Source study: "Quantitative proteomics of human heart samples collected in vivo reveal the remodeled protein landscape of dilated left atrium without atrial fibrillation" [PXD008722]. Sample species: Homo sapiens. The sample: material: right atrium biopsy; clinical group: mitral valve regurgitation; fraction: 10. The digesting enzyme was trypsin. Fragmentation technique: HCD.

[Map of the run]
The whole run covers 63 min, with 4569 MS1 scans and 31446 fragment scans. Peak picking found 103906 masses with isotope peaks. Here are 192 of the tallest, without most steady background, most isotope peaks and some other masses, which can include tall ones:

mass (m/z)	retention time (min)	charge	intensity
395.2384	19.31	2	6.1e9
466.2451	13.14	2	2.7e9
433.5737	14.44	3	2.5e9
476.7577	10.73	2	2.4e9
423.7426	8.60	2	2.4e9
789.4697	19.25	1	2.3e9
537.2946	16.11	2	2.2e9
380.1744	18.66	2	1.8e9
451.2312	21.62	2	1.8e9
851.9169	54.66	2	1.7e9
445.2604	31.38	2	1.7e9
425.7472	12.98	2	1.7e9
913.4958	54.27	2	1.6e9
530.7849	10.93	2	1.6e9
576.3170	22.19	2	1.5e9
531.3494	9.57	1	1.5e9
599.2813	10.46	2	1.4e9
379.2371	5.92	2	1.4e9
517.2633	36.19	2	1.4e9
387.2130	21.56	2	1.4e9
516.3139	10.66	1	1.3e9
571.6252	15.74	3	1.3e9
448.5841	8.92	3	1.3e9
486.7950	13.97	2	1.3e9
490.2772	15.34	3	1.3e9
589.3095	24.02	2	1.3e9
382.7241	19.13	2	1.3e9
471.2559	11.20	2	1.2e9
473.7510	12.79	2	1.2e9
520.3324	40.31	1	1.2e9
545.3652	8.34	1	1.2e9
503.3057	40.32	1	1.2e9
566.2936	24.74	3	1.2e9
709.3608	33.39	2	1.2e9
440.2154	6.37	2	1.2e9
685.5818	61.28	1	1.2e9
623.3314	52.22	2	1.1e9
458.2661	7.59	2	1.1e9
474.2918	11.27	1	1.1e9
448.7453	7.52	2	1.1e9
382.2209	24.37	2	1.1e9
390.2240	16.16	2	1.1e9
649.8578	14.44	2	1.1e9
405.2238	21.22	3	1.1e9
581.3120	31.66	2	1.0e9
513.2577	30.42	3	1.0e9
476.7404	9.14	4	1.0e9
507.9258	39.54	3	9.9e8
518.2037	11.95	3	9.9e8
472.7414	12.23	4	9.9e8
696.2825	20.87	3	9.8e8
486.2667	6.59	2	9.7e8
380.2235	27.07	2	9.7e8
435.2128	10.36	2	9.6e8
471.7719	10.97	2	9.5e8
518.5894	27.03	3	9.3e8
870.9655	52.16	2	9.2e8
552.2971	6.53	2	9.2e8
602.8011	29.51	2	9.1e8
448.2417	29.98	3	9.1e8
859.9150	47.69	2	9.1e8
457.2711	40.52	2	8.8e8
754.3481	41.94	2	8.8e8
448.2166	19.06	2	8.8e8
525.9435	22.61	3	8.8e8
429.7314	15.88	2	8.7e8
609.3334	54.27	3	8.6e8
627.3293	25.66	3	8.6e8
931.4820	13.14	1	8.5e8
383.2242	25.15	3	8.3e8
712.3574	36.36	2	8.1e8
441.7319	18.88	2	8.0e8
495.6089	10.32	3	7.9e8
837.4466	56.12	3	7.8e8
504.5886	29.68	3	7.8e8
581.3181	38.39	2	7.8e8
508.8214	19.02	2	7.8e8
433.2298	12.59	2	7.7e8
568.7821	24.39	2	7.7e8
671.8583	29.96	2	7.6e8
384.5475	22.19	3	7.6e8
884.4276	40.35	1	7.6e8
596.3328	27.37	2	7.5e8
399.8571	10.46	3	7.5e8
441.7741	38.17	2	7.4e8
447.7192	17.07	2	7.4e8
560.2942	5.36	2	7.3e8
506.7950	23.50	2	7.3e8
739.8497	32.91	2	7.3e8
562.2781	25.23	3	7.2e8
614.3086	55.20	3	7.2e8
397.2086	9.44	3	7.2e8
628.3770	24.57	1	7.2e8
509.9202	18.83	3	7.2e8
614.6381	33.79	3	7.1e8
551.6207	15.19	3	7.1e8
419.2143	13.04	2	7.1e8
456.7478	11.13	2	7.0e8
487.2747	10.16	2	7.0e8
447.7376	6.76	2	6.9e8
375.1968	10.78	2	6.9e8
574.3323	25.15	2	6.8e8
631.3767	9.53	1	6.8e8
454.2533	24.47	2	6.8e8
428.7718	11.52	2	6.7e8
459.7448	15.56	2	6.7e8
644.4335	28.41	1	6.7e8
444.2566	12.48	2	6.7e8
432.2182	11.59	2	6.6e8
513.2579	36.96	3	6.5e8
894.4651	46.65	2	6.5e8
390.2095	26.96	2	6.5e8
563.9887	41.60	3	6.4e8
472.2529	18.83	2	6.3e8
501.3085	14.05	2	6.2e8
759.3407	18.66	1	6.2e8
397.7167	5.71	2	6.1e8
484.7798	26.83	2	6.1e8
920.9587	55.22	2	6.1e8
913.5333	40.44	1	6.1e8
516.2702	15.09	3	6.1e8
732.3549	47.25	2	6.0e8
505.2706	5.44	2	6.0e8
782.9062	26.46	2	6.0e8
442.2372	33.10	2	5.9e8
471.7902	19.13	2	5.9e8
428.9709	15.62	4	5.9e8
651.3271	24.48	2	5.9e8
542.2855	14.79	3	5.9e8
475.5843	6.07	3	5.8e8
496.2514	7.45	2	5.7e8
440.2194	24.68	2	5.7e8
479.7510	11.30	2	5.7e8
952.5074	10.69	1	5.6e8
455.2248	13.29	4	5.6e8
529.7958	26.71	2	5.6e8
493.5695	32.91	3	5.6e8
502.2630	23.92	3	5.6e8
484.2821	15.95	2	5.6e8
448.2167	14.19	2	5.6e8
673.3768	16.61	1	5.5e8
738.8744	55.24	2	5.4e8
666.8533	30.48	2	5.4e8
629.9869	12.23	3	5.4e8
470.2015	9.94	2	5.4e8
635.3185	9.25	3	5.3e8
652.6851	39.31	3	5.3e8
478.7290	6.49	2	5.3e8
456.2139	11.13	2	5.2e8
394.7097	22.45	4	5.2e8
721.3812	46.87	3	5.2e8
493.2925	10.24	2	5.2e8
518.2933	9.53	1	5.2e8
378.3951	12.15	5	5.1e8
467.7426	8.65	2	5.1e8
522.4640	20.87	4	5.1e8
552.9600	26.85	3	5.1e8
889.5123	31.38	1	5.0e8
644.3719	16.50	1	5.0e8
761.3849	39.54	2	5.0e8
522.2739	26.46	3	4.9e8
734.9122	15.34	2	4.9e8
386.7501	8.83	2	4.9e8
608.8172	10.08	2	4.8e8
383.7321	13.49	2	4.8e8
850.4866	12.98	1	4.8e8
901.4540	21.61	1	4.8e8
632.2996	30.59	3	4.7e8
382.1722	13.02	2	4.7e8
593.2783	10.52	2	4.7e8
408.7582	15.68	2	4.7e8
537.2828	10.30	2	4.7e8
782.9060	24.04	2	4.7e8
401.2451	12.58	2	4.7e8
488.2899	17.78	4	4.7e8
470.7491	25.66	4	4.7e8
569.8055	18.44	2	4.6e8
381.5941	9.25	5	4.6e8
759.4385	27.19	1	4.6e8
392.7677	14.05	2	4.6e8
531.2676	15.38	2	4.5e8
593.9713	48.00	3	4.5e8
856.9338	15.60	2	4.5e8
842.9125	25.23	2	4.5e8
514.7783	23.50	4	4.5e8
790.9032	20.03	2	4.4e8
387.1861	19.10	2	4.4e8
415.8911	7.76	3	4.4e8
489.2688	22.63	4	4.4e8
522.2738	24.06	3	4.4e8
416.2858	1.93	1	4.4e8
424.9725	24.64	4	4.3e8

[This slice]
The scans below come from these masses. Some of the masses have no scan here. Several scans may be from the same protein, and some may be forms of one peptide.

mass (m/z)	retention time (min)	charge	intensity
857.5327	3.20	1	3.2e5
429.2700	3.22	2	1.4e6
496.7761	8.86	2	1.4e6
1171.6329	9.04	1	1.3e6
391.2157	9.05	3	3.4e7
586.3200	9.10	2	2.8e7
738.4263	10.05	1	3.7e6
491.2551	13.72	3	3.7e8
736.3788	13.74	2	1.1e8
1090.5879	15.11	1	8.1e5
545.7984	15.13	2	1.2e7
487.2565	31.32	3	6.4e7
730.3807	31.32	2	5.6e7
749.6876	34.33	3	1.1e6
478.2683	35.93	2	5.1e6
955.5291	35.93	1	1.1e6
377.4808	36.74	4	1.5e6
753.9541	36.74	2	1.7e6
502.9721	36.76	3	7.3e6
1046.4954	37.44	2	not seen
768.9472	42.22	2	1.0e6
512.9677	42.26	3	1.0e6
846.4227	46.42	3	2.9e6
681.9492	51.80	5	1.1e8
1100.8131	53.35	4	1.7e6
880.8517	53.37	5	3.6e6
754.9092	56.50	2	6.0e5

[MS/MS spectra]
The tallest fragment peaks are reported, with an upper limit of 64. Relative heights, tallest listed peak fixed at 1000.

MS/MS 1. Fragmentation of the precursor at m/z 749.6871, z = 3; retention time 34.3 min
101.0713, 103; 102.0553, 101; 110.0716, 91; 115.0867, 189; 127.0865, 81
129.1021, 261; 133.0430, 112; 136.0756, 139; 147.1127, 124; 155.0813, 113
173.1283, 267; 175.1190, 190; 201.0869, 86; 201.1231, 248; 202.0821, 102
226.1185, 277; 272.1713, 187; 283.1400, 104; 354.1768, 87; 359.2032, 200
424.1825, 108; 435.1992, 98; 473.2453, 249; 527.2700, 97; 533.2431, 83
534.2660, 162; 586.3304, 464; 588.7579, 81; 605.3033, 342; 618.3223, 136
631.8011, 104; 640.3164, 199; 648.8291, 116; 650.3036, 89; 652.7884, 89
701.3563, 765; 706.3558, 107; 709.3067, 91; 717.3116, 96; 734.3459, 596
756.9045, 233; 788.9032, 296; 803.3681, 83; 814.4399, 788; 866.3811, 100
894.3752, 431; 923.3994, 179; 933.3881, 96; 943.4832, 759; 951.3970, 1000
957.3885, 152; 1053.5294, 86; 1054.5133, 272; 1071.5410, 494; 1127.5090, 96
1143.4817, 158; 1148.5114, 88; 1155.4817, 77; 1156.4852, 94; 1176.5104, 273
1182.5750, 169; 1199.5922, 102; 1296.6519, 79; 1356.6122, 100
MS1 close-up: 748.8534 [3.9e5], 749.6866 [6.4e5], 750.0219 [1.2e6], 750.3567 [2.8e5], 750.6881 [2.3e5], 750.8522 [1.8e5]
Interpretation: YRDVAEC[+57.0215]GPQQELDLNSPR, secure, 99%
From: Mini-chromosome maintenance complex-binding protein (MCMBP, Q9BTE3)
Assignments: {"y1": 175.1190, "y2": 272.1713, "y3": 359.2032, "y4": 473.2453, "y5": 586.3304, "y6": 701.3563, "y7": 814.4399, "y8": 943.4832, "y9": 1071.5410, "y10": 1199.5922, "y11": 1296.6519, "y11++": 648.8291, "b3": 435.1992, "b4": 534.2660, "b5": 605.3033, "b6": 734.3459, "b7": 894.3752, "b8": 951.3970, "b10": 1176.5104, "b10++": 588.7579, "b11++": 652.7884, "b12++": 717.3116, "y9-H2O": 1053.5294, "y9-NH3": 1054.5133, "y9-H2O++": 527.2700, "y10-NH3": 1182.5750, "y11-NH3++": 640.3164, "b8-H2O": 933.3881, "a6": 706.3558, "a7": 866.3811, "a8": 923.3994, "a10": 1148.5114, "internal GP-CO": 127.0865, "internal GP": 155.0813, "internal AE": 201.0869, "internal NS": 202.0821, "internal PQ": 226.1185, "internal GPQ": 283.1400, "internal PQQ": 354.1768, "imm. Q": 101.0713, "imm. E": 102.0553, "imm. C(cam)": 133.0430, "imm. Y": 136.0756}

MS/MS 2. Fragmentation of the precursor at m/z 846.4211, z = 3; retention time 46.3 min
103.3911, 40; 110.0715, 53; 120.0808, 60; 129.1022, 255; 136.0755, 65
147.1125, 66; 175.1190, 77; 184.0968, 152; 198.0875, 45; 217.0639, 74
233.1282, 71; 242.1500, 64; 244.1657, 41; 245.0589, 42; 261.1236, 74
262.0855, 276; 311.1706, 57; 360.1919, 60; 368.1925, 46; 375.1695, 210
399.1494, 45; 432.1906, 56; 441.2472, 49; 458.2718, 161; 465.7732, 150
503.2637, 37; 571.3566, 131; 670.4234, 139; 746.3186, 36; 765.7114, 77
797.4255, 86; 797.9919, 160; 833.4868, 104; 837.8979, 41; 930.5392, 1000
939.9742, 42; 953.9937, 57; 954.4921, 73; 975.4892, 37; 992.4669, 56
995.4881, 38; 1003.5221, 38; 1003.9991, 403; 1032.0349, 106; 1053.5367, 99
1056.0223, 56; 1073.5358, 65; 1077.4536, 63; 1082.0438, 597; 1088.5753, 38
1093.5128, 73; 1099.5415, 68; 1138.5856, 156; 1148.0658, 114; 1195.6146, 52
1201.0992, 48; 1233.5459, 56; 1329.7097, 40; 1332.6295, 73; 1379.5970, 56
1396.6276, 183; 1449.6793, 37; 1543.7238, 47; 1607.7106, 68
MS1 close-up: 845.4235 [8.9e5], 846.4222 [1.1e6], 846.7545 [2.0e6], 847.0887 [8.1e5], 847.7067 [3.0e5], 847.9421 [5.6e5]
Interpretation: M[+15.9949]NLGVGAYRDDNGK[+100.0160]PYVLPSVR, probable, 90%
From: Aspartate aminotransferase, mitochondrial (GOT2, P00505)
Assignments: {"y1": 175.1190, "y4": 458.2718, "y5": 571.3566, "y6": 670.4234, "y7": 833.4868, "y8": 930.5392, "y8++": 465.7732, "y11": 1329.7097, "y15++": 939.9742, "y16++": 975.4892, "y17++": 1003.9991, "y18++": 1053.5367, "y19++": 1082.0438, "y20++": 1138.5856, "y21++": 1195.6146, "b2": 262.0855, "b3": 375.1695, "b4": 432.1906, "b10": 1093.5128, "b13": 1379.5970, "b14": 1607.7106, "y4-NH3": 441.2472, "y17-NH3++": 995.4881, "y19-NH3++": 1073.5358, "b2-CH4SO": 198.0875, "b2-NH3": 245.0589, "b3-CH4SO": 311.1706, "b4-CH4SO": 368.1925, "internal PY-CO": 233.1282, "internal PY": 261.1236, "internal PYV": 360.1919, "imm. Y": 136.0755}

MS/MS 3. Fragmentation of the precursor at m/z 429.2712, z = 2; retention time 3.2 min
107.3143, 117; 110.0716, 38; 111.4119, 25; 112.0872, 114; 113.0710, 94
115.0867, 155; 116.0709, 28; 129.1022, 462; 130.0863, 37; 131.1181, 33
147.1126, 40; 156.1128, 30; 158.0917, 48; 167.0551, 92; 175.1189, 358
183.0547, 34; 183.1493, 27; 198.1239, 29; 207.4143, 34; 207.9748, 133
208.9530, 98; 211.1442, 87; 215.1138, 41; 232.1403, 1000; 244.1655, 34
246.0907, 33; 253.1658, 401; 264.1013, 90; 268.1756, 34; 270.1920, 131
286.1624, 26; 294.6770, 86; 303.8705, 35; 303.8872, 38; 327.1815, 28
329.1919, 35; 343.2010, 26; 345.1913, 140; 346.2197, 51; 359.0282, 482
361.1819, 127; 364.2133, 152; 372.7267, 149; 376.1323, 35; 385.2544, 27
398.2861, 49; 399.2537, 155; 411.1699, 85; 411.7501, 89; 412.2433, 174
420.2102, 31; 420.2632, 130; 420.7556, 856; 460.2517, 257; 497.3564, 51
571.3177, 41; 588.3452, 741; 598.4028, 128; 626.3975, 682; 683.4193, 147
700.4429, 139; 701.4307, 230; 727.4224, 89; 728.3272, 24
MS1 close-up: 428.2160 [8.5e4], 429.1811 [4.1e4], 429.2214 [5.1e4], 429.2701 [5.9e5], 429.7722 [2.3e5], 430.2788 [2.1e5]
Interpretation: LRKVEGR, secure, 99%
From: Sorting nexin-5 (SNX5, Q9Y5X3)
Assignments: {"y1": 175.1189, "y2": 232.1403, "y3": 361.1819, "y4": 460.2517, "y5": 588.3452, "y5++": 294.6770, "y6++": 372.7267, "b2": 270.1920, "b3": 398.2861, "b4": 497.3564, "b5": 626.3975, "b6": 683.4193, "y1-NH3": 158.0917, "y2-NH3": 215.1138, "y5-NH3": 571.3177, "y5-NH3++": 286.1624, "y6-NH3": 727.4224, "y6-NH3++": 364.2133, "b2-NH3": 253.1658, "a5": 598.4028, "prec-H2O++": 420.2632, "prec-NH3++": 420.7556, "imm. R-NH3": 112.0872}

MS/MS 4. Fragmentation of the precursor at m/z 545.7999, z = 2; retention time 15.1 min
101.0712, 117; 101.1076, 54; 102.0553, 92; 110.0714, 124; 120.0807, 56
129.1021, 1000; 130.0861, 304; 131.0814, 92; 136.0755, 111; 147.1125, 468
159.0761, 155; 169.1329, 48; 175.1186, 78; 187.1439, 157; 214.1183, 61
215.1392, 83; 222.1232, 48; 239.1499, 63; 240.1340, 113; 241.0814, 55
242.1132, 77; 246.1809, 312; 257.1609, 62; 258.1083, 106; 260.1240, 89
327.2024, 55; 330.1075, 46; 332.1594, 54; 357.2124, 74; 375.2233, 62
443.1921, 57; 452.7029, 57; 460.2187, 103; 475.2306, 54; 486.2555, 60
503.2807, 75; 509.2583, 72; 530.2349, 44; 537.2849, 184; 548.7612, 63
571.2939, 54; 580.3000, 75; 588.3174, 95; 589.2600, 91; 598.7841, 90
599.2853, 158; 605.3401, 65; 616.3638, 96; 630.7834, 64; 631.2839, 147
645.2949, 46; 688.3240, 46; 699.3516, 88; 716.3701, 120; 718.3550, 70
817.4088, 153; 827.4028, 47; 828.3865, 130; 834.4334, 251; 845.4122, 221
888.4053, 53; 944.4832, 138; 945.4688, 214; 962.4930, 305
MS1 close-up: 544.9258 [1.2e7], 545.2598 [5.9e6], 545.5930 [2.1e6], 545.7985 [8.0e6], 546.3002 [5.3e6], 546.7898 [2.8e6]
Interpretation: KQW[+31.9898]LQEVK, probable, 90%
From: Aspartate aminotransferase, mitochondrial (GOT2, P00505)
Assignments: {"y1": 147.1125, "y2": 246.1809, "y3": 375.2233, "y4": 503.2807, "y5": 616.3638, "y6": 834.4334, "y7": 962.4930, "b2": 257.1609, "b3": 475.2306, "b4": 588.3174, "b5": 716.3701, "b6": 845.4122, "b7": 944.4832, "y1-H2O": 129.1021, "y1-NH3": 130.0861, "y3-H2O": 357.2124, "y4-NH3": 486.2555, "y6-NH3": 817.4088, "y7-NH3": 945.4688, "b2-H2O": 239.1499, "b2-NH3": 240.1340, "b4-NH3": 571.2939, "b5-NH3": 699.3516, "b6-H2O": 827.4028, "b6-NH3": 828.3865, "a1": 101.1076, "prec-NH3++": 537.2849, "internal QE": 258.1083, "internal W[+31.9898]L": 332.1594, "internal QW[+31.9898]L": 460.2187, "internal W[+31.9898]LQE": 589.2600, "imm. Q": 101.0712, "imm. E": 102.0553}

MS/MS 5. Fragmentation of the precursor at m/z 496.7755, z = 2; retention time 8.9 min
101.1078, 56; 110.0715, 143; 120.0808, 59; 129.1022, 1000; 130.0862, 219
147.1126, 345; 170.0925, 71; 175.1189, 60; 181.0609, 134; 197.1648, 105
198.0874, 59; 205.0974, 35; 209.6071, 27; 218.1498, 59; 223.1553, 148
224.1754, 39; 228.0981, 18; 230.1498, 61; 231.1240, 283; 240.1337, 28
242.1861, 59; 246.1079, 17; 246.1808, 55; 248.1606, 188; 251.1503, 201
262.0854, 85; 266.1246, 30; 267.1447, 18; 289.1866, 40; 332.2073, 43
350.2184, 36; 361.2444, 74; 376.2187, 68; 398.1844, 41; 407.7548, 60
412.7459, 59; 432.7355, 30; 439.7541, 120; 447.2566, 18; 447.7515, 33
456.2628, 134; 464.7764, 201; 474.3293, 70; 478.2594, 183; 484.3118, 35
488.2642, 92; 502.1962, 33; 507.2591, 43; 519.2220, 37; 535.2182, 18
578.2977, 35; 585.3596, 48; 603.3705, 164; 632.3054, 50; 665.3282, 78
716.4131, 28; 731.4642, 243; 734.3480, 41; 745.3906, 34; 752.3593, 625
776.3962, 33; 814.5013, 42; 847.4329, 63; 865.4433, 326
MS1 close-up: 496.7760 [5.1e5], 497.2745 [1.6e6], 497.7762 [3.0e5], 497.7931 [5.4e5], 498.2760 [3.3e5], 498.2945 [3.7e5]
Interpretation: NM[+15.9949]KEILTK, secure, 99%
From: Leucine zipper transcription factor-like protein 1 (LZTFL1, Q9NQ48)
Assignments: {"y1": 147.1126, "y2": 248.1606, "y3": 361.2444, "y4": 474.3293, "y5": 603.3705, "y6": 731.4642, "y7++": 439.7541, "b2": 262.0854, "b4": 519.2220, "b5": 632.3054, "b6": 745.3906, "y1-H2O": 129.1022, "y1-NH3": 130.0862, "y2-H2O": 230.1498, "y5-H2O": 585.3596, "y7-CH4SO": 814.5013, "y7-CH4SO++": 407.7548, "b2-CH4SO": 198.0874, "b4-NH3": 502.1962, "prec-CH4SO++": 464.7764, "prec-NH3++": 488.2642, "internal KEIL": 484.3118, "imm. K": 101.1078}

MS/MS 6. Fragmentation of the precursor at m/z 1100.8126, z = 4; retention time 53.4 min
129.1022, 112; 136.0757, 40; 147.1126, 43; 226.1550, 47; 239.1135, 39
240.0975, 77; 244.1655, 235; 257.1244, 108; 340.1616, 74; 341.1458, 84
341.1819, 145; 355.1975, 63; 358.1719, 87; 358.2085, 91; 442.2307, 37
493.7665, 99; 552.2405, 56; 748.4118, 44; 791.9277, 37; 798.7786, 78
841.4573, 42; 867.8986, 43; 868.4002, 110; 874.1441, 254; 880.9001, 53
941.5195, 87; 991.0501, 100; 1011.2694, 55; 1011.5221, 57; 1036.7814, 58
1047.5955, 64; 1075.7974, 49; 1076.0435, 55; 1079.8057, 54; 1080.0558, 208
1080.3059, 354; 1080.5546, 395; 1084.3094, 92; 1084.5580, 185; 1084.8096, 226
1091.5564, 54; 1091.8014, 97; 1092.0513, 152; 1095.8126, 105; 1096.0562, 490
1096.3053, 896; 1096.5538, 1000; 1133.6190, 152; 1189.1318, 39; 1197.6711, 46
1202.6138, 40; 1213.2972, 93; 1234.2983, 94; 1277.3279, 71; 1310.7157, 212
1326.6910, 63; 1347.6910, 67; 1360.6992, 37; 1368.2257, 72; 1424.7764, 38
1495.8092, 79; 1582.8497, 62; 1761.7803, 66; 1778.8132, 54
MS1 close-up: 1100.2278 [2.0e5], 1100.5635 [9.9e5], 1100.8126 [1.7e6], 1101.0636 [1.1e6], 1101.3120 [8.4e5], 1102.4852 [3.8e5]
Interpretation: QQTPDKPSPNM[+15.9949]FYIDPEKGDIVTVVSPALLDRETLENPK at M+2, probable, 85%
From: Cadherin-13 (CDH13, P55290)
Assignments: {"y1": 147.1126, "y2": 244.1655, "y3": 358.2085, "y8++": 493.7665, "y13": 1495.8092, "y13++": 748.4118, "y14": 1582.8497, "y14++": 791.9277, "y15++": 841.4573, "y17++": 941.5195, "y18++": 991.0501, "y19++": 1047.5955, "y21++": 1133.6190, "y22++": 1197.6711, "y22+++": 798.7786, "y24++": 1310.7157, "y24+++": 874.1441, "y25++": 1368.2257, "y26++": 1424.7764, "y33+++": 1234.2983, "b2": 257.1244, "b3": 358.1719, "b15": 1778.8132, "b36+++": 1347.6910, "y1-H2O": 129.1022, "y2-H2O": 226.1550, "y3-NH3": 341.1819, "b2-H2O": 239.1135, "b2-NH3": 240.0975, "b3-H2O": 340.1616, "b3-NH3": 341.1458, "b5-H2O": 552.2405, "b15-NH3": 1761.7803, "b15-H2O++": 880.9001, "prec-CH4SO++++": 1084.3094, "prec-H2O++++": 1095.8126, "prec-NH3++++": 1096.0562, "internal PEK": 355.1975, "internal TPDK": 442.2307, "imm. Y": 136.0757, "prec-CH4SO++++ M+1": 1084.5580, "prec-CH4SO++++ M+2": 1084.8096, "prec-NH3++++ M+1": 1096.3053, "prec-NH3++++ M+2": 1096.5538}

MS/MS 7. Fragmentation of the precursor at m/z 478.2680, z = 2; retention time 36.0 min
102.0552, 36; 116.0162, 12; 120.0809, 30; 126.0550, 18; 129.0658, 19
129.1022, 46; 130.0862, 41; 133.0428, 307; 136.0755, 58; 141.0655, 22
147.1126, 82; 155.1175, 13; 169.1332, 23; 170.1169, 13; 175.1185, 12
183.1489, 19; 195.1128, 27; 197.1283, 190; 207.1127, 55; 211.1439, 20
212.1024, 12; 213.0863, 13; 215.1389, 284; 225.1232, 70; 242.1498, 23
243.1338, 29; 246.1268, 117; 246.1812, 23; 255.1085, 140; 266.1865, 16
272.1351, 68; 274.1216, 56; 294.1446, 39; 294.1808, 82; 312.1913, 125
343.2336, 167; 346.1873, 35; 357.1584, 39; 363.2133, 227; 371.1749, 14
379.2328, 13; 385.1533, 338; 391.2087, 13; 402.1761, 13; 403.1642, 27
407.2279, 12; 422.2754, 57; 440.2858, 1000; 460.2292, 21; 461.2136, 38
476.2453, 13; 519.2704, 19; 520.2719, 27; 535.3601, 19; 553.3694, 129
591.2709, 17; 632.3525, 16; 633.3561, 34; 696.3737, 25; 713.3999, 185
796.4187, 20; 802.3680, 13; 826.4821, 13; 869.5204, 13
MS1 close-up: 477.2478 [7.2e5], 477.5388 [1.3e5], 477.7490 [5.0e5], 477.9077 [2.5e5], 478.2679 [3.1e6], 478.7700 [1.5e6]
Interpretation: ELC[+57.0215]LPPVK, secure, 99%
From: Iron-sulfur cluster assembly enzyme ISCU (ISCU, Q9H1K1)
Assignments: {"y1": 147.1126, "y2": 246.1812, "y3": 343.2336, "y4": 440.2858, "y5": 553.3694, "y6": 713.3999, "y7": 826.4821, "b2": 243.1338, "b3": 403.1642, "y1-H2O": 129.1022, "y1-NH3": 130.0862, "y4-H2O": 422.2754, "y6-NH3": 696.3737, "b2-H2O": 225.1232, "b3-H2O": 385.1533, "a1": 102.0552, "a2": 215.1389, "internal PV-CO": 169.1332, "internal LP-CO": 183.1489, "internal PP": 195.1128, "internal PV": 197.1283, "internal LP": 211.1439, "internal LC[+57.0215]-CO": 246.1268, "internal LC[+57.0215]": 274.1216, "internal PPV": 294.1808, "internal C[+57.0215]LP": 371.1749, "imm. C(cam)": 133.0428}

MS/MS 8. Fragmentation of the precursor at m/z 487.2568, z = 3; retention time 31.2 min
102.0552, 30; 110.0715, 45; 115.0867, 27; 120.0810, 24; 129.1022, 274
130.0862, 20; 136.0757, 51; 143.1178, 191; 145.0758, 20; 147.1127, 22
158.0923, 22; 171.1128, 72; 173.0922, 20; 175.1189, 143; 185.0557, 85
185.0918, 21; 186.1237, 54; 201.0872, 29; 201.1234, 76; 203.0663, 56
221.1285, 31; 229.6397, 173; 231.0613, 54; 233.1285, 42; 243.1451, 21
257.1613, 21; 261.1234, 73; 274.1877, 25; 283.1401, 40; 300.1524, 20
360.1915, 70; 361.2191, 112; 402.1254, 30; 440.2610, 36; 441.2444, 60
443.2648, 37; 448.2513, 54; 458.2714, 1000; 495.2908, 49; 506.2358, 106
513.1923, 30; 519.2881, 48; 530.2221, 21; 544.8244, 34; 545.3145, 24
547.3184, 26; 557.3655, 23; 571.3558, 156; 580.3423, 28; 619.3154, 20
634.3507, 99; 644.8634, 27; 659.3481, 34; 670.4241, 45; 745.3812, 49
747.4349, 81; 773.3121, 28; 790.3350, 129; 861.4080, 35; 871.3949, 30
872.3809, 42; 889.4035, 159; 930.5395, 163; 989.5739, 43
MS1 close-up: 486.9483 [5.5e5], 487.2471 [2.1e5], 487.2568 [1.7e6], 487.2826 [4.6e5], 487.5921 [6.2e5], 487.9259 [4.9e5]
Compared with scan 2, the neutral mass is about 1077.49 Da lighter. Recurring here: that scan's y1, y4, y5, y6 and y8. Shifted by that mass: scan 2's b14 to 530.2221 (b5 here).
Interpretation: DDNGKPYVLPSVR, secure, 99%
From: Aspartate aminotransferase, mitochondrial (GOT2, P00505)
Assignments: {"y1": 175.1189, "y2": 274.1877, "y3": 361.2191, "y4": 458.2714, "y4++": 229.6397, "y5": 571.3558, "y6": 670.4241, "y8": 930.5395, "b2": 231.0613, "b4": 402.1254, "b5": 530.2221, "b7": 790.3350, "b8": 889.4035, "y1-NH3": 158.0923, "y2-NH3": 257.1613, "y4-H2O": 440.2610, "y4-NH3": 441.2444, "y4-NH3++": 221.1285, "b5-NH3": 513.1923, "b7-NH3": 773.3121, "b8-H2O": 871.3949, "b8-NH3": 872.3809, "a2": 203.0663, "a8": 861.4080, "internal PS": 185.0918, "internal GK": 186.1237, "internal PY-CO": 233.1285, "internal PY": 261.1234, "internal PYV": 360.1915, "imm. Y": 136.0757}

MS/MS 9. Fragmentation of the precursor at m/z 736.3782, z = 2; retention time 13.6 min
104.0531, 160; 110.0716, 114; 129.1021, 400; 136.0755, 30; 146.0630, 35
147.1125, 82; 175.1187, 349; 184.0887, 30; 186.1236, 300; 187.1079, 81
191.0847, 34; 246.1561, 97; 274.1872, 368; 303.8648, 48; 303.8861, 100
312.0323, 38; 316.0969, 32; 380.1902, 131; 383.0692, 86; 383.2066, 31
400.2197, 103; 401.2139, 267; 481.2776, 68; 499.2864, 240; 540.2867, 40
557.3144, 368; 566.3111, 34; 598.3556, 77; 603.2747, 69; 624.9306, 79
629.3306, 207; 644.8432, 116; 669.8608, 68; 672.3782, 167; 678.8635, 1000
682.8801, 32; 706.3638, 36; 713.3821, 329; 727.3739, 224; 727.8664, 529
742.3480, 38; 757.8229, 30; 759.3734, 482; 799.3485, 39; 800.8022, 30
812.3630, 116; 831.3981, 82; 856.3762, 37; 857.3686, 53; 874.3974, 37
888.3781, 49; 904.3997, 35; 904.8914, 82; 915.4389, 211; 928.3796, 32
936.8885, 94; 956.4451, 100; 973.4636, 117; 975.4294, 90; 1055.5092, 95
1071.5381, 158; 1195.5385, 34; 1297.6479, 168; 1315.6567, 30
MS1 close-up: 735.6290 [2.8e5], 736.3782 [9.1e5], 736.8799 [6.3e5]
Interpretation: DVGKVVDSDRPER, secure, 99%
From: Cadherin-13 (CDH13, P55290)
Assignments: {"y1": 175.1187, "y3": 401.2139, "y4": 557.3144, "y6": 759.3734, "y6++": 380.1902, "y7": 874.3974, "y8": 973.4636, "y11++": 629.3306, "y12++": 678.8635, "b4": 400.2197, "b5": 499.2864, "b6": 598.3556, "b7": 713.3821, "b9": 915.4389, "b10": 1071.5381, "b12": 1297.6479, "y3-H2O": 383.2066, "y4-NH3": 540.2867, "y6-NH3": 742.3480, "y7-NH3": 857.3686, "y8-NH3": 956.4451, "y9-NH3": 1055.5092, "y12-H2O++": 669.8608, "b5-H2O": 481.2776, "a2": 187.1079, "prec-H2O++": 727.3739, "prec-NH3++": 727.8664, "internal GK": 186.1236}

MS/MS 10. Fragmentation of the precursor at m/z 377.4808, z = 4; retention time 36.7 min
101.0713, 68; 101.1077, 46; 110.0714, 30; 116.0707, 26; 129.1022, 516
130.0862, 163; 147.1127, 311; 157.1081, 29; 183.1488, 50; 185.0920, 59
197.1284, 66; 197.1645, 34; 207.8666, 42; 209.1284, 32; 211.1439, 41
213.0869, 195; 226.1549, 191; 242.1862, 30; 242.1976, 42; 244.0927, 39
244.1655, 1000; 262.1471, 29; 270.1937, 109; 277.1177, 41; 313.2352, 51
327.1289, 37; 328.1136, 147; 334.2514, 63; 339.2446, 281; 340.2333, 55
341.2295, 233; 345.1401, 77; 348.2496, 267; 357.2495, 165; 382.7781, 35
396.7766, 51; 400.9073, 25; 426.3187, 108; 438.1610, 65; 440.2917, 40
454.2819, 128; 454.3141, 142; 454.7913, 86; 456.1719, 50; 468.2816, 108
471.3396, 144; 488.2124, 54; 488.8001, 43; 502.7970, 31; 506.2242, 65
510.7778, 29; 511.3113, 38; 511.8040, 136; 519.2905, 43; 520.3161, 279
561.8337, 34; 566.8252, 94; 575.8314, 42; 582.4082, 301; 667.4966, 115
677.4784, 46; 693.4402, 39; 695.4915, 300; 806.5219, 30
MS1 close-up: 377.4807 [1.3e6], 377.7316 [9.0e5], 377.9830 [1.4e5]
Interpretation: RLAIKLPDDQIPK, secure, 99%
From: ATP-dependent 6-phosphofructokinase, platelet type (PFKP, Q01813)
Assignments: {"y1": 147.1127, "y2": 244.1655, "y3": 357.2495, "b2": 270.1937, "b3": 341.2295, "b4": 454.3141, "b5": 582.4082, "b6": 695.4915, "b6++": 348.2496, "b7++": 396.7766, "b9++": 511.8040, "b10++": 575.8314, "y1-H2O": 129.1022, "y1-NH3": 130.0862, "y2-H2O": 226.1549, "y4-NH3": 468.2816, "b6-H2O": 677.4784, "b6-H2O++": 339.2446, "b9-H2O++": 502.7970, "b10-H2O++": 566.8252, "a2": 242.1976, "a3": 313.2352, "a4": 426.3187, "a6": 667.4966, "internal LP-CO": 183.1488, "internal PD-CO": 185.0920, "internal LP": 211.1439, "internal PD": 213.0869, "internal IK": 242.1862, "internal DQ": 244.0927, "internal PDD": 328.1136, "internal PDDQ": 456.1719, "imm. Q": 101.0713, "imm. K": 101.1077}

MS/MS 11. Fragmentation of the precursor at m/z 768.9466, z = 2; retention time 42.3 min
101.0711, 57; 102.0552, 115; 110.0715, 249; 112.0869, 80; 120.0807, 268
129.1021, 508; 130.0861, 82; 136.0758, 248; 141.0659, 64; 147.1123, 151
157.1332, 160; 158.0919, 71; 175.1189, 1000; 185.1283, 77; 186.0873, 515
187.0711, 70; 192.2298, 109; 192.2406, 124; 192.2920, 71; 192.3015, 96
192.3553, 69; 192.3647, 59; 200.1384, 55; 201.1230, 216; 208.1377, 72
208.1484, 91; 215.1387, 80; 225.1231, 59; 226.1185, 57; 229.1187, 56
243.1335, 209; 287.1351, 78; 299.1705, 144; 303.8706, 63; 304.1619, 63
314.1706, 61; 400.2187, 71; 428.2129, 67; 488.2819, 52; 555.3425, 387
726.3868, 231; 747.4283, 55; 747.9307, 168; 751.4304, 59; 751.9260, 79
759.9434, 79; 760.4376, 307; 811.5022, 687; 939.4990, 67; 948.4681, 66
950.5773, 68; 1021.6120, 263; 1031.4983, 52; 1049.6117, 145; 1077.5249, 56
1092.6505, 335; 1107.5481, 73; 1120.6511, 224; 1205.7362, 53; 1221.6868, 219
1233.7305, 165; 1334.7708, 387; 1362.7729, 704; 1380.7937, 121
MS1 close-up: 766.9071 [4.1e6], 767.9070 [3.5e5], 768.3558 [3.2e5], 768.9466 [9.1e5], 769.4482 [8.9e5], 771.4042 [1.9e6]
Interpretation: GQLEAARPLLALER, secure, 99%
From: Tumor necrosis factor alpha-induced protein 2 (TNFAIP2, Q03169)
Assignments: {"y1": 175.1189, "y2": 304.1619, "y4": 488.2819, "y7": 811.5022, "y10++": 555.3425, "b2": 186.0873, "b3": 299.1705, "b4": 428.2129, "b7": 726.3868, "b10": 1049.6117, "b11": 1120.6511, "b12": 1233.7305, "b13": 1362.7729, "y2-NH3": 287.1351, "y3-NH3": 400.2187, "y8-NH3": 950.5773, "y9-NH3": 1021.6120, "y10-NH3": 1092.6505, "y11-NH3": 1221.6868, "y12-NH3": 1334.7708, "a2": 158.0919, "a12": 1205.7362, "prec-H2O++": 759.9434, "prec-NH3++": 760.4376, "internal LA-CO": 157.1332, "internal LA": 185.1283, "internal LE-CO": 215.1387, "internal LE-H2O": 225.1231, "internal LE": 243.1335, "internal LEA": 314.1706, "imm. Q": 101.0711, "imm. E": 102.0552, "imm. R-NH3": 112.0869}

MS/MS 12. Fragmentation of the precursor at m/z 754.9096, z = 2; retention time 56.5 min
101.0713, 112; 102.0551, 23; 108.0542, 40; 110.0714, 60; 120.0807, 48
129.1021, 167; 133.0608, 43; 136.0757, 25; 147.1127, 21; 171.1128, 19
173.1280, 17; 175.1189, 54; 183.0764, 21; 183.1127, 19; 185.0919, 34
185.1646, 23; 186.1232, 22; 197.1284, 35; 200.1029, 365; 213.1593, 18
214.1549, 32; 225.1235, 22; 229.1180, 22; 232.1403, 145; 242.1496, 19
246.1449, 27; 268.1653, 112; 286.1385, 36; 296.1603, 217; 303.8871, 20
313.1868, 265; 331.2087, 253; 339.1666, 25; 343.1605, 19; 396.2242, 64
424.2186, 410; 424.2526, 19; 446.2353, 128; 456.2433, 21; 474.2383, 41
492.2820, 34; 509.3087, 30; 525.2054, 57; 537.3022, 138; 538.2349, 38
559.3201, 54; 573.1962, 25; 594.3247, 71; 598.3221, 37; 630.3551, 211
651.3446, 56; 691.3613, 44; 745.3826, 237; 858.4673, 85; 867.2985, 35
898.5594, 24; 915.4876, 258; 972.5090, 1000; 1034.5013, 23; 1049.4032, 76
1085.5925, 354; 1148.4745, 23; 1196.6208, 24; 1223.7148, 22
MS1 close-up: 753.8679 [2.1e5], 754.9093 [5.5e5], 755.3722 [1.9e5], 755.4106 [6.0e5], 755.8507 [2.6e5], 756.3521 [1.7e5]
Interpretation: [-17.0265]-QLAQLGGLDALDVGR, secure, 99%
From: ADP-ribosylhydrolase ARH1 (ADPRH, P54922)
Assignments: {"y1": 175.1189, "y2": 232.1403, "y3": 331.2087, "y4": 446.2353, "y5": 559.3201, "y6": 630.3551, "y7": 745.3826, "y8": 858.4673, "y9": 915.4876, "y10": 972.5090, "y11": 1085.5925, "b2": 225.1235, "b3": 296.1603, "b4": 424.2186, "b5": 537.3022, "b6": 594.3247, "b7": 651.3446, "y12-NH3": 1196.6208, "y12-H2O++": 598.3221, "a2": 197.1284, "a3": 268.1653, "a4": 396.2242, "a5": 509.3087, "internal LG": 171.1128, "internal AQ": 200.1029, "internal QL-CO": 214.1549, "internal LD": 229.1180, "internal QL": 242.1496, "internal GLD": 286.1385, "internal LAQ": 313.1868, "internal GGLD": 343.1605, "imm. Q": 101.0713}

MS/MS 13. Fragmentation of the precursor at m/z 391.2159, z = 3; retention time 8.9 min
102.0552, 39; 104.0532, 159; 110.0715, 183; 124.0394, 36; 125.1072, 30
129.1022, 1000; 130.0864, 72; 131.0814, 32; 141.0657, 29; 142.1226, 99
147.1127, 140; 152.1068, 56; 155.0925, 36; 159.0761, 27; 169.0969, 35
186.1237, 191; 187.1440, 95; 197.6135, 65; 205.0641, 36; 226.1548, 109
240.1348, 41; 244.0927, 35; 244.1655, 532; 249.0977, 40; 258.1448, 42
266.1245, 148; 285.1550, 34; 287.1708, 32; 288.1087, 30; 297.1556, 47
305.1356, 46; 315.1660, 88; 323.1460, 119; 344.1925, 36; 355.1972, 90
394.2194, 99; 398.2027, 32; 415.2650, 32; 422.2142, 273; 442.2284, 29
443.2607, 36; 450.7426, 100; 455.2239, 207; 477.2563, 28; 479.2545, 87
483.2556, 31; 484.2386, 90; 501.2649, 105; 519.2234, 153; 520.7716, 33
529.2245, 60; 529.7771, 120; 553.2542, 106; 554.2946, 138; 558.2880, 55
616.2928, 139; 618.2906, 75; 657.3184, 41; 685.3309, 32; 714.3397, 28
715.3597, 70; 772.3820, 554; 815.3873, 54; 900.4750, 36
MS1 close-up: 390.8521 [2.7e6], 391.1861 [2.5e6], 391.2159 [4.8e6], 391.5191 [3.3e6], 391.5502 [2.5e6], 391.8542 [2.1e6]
Interpretation: LTGKGVDQEPK, secure, 99%
From: Cadherin-13 (CDH13, P55290)
Assignments: {"y1": 147.1127, "y2": 244.1655, "y4": 501.2649, "y5": 616.2928, "y6": 715.3597, "y7": 772.3820, "y8": 900.4750, "y8++": 450.7426, "y9++": 479.2545, "y10++": 529.7771, "y1-H2O": 129.1022, "y1-NH3": 130.0864, "y2-H2O": 226.1548, "y3-H2O": 355.1972, "y4-H2O": 483.2556, "y4-NH3": 484.2386, "y8-NH3++": 442.2284, "y10-H2O++": 520.7716, "a2": 187.1440, "internal TGK": 287.1708, "internal TGKG": 344.1925, "imm. E": 102.0552}

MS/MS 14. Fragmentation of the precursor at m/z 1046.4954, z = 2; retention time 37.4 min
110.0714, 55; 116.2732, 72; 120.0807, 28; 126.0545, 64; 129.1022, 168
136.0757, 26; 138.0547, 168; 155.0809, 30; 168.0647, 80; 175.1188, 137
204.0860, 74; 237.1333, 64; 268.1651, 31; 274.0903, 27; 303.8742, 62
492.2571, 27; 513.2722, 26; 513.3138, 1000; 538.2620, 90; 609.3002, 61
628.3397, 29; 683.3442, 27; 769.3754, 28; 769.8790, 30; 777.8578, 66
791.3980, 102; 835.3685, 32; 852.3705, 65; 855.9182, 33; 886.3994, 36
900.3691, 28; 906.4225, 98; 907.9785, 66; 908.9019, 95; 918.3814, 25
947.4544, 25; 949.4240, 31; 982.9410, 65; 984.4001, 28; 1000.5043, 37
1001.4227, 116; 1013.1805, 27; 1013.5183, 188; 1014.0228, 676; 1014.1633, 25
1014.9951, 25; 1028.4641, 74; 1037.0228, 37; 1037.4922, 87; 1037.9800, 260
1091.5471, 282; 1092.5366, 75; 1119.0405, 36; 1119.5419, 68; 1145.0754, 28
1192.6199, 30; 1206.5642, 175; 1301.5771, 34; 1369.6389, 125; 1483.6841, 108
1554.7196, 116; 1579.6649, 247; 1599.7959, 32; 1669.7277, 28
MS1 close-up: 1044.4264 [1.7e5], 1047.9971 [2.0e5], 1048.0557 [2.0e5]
Interpretation: KFFDANYDGKDYDPVAAR, secure, 99%
From: Microtubule-associated protein RP/EB family member 1 (MAPRE1, Q15691)
Assignments: {"y1": 175.1188, "y5": 513.3138, "y6": 628.3397, "y7": 791.3980, "y8": 906.4225, "y10": 1091.5471, "y11": 1206.5642, "y12": 1369.6389, "y13": 1483.6841, "y14": 1554.7196, "y14++": 777.8578, "y15": 1669.7277, "y15++": 835.3685, "y16++": 908.9019, "b4": 538.2620, "b5": 609.3002, "b7": 886.3994, "b8": 1001.4227, "b11": 1301.5771, "b13": 1579.6649, "b8-NH3": 984.4001, "prec-H2O++": 1037.4922, "prec-NH3++": 1037.9800, "internal PVA": 268.1651, "imm. F": 120.0807, "imm. Y": 136.0757}

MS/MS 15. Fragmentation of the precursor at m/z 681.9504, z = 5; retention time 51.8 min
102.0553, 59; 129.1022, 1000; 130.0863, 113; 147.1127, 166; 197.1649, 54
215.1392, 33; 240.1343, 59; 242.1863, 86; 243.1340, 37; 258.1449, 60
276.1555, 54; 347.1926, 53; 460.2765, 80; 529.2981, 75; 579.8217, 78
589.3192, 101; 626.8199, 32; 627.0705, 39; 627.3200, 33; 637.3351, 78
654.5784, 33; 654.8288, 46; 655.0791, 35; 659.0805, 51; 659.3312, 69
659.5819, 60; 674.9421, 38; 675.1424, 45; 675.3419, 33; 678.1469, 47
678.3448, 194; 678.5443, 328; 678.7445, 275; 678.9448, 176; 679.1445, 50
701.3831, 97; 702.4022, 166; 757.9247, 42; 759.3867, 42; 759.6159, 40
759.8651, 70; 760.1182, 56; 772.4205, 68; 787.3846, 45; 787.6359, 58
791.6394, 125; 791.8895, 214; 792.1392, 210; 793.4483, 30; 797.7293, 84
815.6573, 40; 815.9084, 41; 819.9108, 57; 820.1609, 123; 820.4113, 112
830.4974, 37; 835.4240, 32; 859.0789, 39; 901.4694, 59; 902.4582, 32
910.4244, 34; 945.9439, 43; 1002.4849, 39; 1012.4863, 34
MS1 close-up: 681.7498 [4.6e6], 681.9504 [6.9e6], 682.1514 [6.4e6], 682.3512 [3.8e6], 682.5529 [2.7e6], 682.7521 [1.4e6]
Interpretation: RLETEASTGQQLNSLNLSSPFDLNFPLPGEK at M+3, uncertain, 40%; or NLFLTNLDNLHENNTHNQEKKIQEEIEK, outside chance, 15%; or RLETEASTGQQLN[+0.9840]SLNLSSPFDLNFPLPGEK at M+2, outside chance, 5%; or RLETEASTGQQLNSLN[+0.9840]LSSPFDLNFPLPGEK at M+2, outside chance, 5%
From: Mini-chromosome maintenance complex-binding protein (MCMBP, Q9BTE3), if the peptide is right
Assignments for the leading candidate: {"y1": 147.1127, "y2": 276.1555, "y8": 901.4694, "b7": 787.3846, "y1-H2O": 129.1022, "y1-NH3": 130.0863, "y2-H2O": 258.1449, "y12-H2O++": 678.3448, "imm. E": 102.0553}

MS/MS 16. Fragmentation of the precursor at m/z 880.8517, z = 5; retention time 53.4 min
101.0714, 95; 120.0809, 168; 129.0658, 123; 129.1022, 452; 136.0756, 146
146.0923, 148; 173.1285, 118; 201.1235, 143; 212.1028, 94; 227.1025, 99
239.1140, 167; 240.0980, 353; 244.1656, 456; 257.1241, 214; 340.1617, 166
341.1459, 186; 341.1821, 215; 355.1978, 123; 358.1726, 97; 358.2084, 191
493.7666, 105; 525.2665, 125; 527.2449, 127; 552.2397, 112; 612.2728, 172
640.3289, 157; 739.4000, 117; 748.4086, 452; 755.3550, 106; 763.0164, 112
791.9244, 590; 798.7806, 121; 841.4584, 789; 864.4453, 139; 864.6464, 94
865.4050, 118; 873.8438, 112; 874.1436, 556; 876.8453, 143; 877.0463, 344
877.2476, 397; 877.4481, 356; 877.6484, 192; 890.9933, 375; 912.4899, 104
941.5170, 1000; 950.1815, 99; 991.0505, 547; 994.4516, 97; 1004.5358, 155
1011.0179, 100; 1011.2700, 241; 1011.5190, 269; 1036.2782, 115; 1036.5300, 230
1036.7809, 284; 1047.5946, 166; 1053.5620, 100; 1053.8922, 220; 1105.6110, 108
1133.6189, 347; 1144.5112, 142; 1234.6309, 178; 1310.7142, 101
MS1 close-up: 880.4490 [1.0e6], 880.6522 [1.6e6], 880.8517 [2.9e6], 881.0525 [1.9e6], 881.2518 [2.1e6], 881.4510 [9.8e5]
Interpretation: QQTPDKPSPNM[+15.9949]FYIDPEKGDIVTVVSPALLDRETLENPK at M+2, probable, 95%
From: Cadherin-13 (CDH13, P55290)
Assignments: {"y2": 244.1656, "y3": 358.2084, "y8++": 493.7666, "y13++": 748.4086, "y14++": 791.9244, "y15++": 841.4584, "y16++": 890.9933, "y17++": 941.5170, "y18++": 991.0505, "y19++": 1047.5946, "y21++": 1133.6189, "y22+++": 798.7806, "y24++": 1310.7142, "y24+++": 874.1436, "y25+++": 912.4899, "y26+++": 950.1815, "y27+++": 1004.5358, "y28+++": 1053.5620, "b2": 257.1241, "b3": 358.1726, "y1-H2O": 129.1022, "y3-NH3": 341.1821, "y13-H2O++": 739.4000, "b2-H2O": 239.1140, "b2-NH3": 240.0980, "b3-H2O": 340.1617, "b3-NH3": 341.1459, "b5-H2O": 552.2397, "b8-NH3": 865.4050, "b11-NH3++": 612.2728, "b20-NH3++": 1144.5112, "a1": 101.0714, "prec-H2O^5": 876.8453, "prec-NH3^5": 877.0463, "internal VT-CO": 173.1285, "internal VT": 201.1235, "internal PN": 212.1028, "internal PE": 227.1025, "internal PEK": 355.1978, "internal PDKPS": 525.2665, "internal PEKGD": 527.2449, "internal PEKGDI": 640.3289, "imm. F": 120.0809, "imm. Y": 136.0756, "prec-NH3^5 M+1": 877.2476, "prec-NH3^5 M+2": 877.4481, "prec-NH3^5 M+3": 877.6484, "y28+++ M+1": 1053.8922}

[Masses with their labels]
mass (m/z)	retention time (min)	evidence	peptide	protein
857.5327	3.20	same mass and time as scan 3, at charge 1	LRKVEGR	SNX5
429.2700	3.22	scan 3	LRKVEGR	SNX5
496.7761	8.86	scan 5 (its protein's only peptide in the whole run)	NM[+15.9949]KEILTK	LZTFL1 (rests on one peptide)
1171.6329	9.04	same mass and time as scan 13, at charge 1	LTGKGVDQEPK	CDH13
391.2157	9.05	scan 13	LTGKGVDQEPK	CDH13
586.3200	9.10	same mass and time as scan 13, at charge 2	LTGKGVDQEPK	CDH13
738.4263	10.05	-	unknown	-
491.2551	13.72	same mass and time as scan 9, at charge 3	DVGKVVDSDRPER	CDH13
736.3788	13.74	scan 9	DVGKVVDSDRPER	CDH13
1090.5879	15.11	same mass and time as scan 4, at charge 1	KQW[+31.9898]LQEVK	GOT2
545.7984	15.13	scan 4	KQW[+31.9898]LQEVK	GOT2
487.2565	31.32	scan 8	DDNGKPYVLPSVR	GOT2
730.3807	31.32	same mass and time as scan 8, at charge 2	DDNGKPYVLPSVR	GOT2
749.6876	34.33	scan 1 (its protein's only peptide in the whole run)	YRDVAEC[+57.0215]GPQQELDLNSPR	MCMBP (rests on one peptide)
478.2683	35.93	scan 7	ELC[+57.0215]LPPVK	ISCU
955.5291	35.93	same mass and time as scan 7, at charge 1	ELC[+57.0215]LPPVK	ISCU
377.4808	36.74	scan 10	RLAIKLPDDQIPK	PFKP
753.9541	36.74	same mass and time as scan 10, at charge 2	RLAIKLPDDQIPK	PFKP
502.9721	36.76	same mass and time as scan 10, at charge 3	RLAIKLPDDQIPK	PFKP
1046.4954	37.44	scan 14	KFFDANYDGKDYDPVAAR	MAPRE1
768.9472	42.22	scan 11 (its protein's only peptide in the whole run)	GQLEAARPLLALER	TNFAIP2 (rests on one peptide)
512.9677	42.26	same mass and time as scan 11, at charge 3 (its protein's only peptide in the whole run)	GQLEAARPLLALER	TNFAIP2 (rests on one peptide)
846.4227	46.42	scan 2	M[+15.9949]NLGVGAYRDDNGK[+100.0160]PYVLPSVR	GOT2
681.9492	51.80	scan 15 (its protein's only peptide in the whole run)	RLETEASTGQQLNSLNLSSPFDLNFPLPGEK at M+3 (only a guess)	MCMBP, if the peptide is right (rests on one peptide)
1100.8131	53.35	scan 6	QQTPDKPSPNM[+15.9949]FYIDPEKGDIVTVVSPALLDRETLENPK at M+2	CDH13
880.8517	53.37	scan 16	QQTPDKPSPNM[+15.9949]FYIDPEKGDIVTVVSPALLDRETLENPK at M+2	CDH13
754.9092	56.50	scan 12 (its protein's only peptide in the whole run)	[-17.0265]-QLAQLGGLDALDVGR	ADPRH (rests on one peptide)

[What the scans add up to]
- Scans 2, 4 and 8: 3 peptides of Aspartate aminotransferase, mitochondrial (GOT2, P00505). These scans cover residues 60-81 and 338-345 of its 430 residues.
- Scans 6, 9, 13 and 16: 3 peptides of Cadherin-13 (CDH13, P55290). These scans cover residues 158-170, 175-185 and 288-326 of its 713 residues.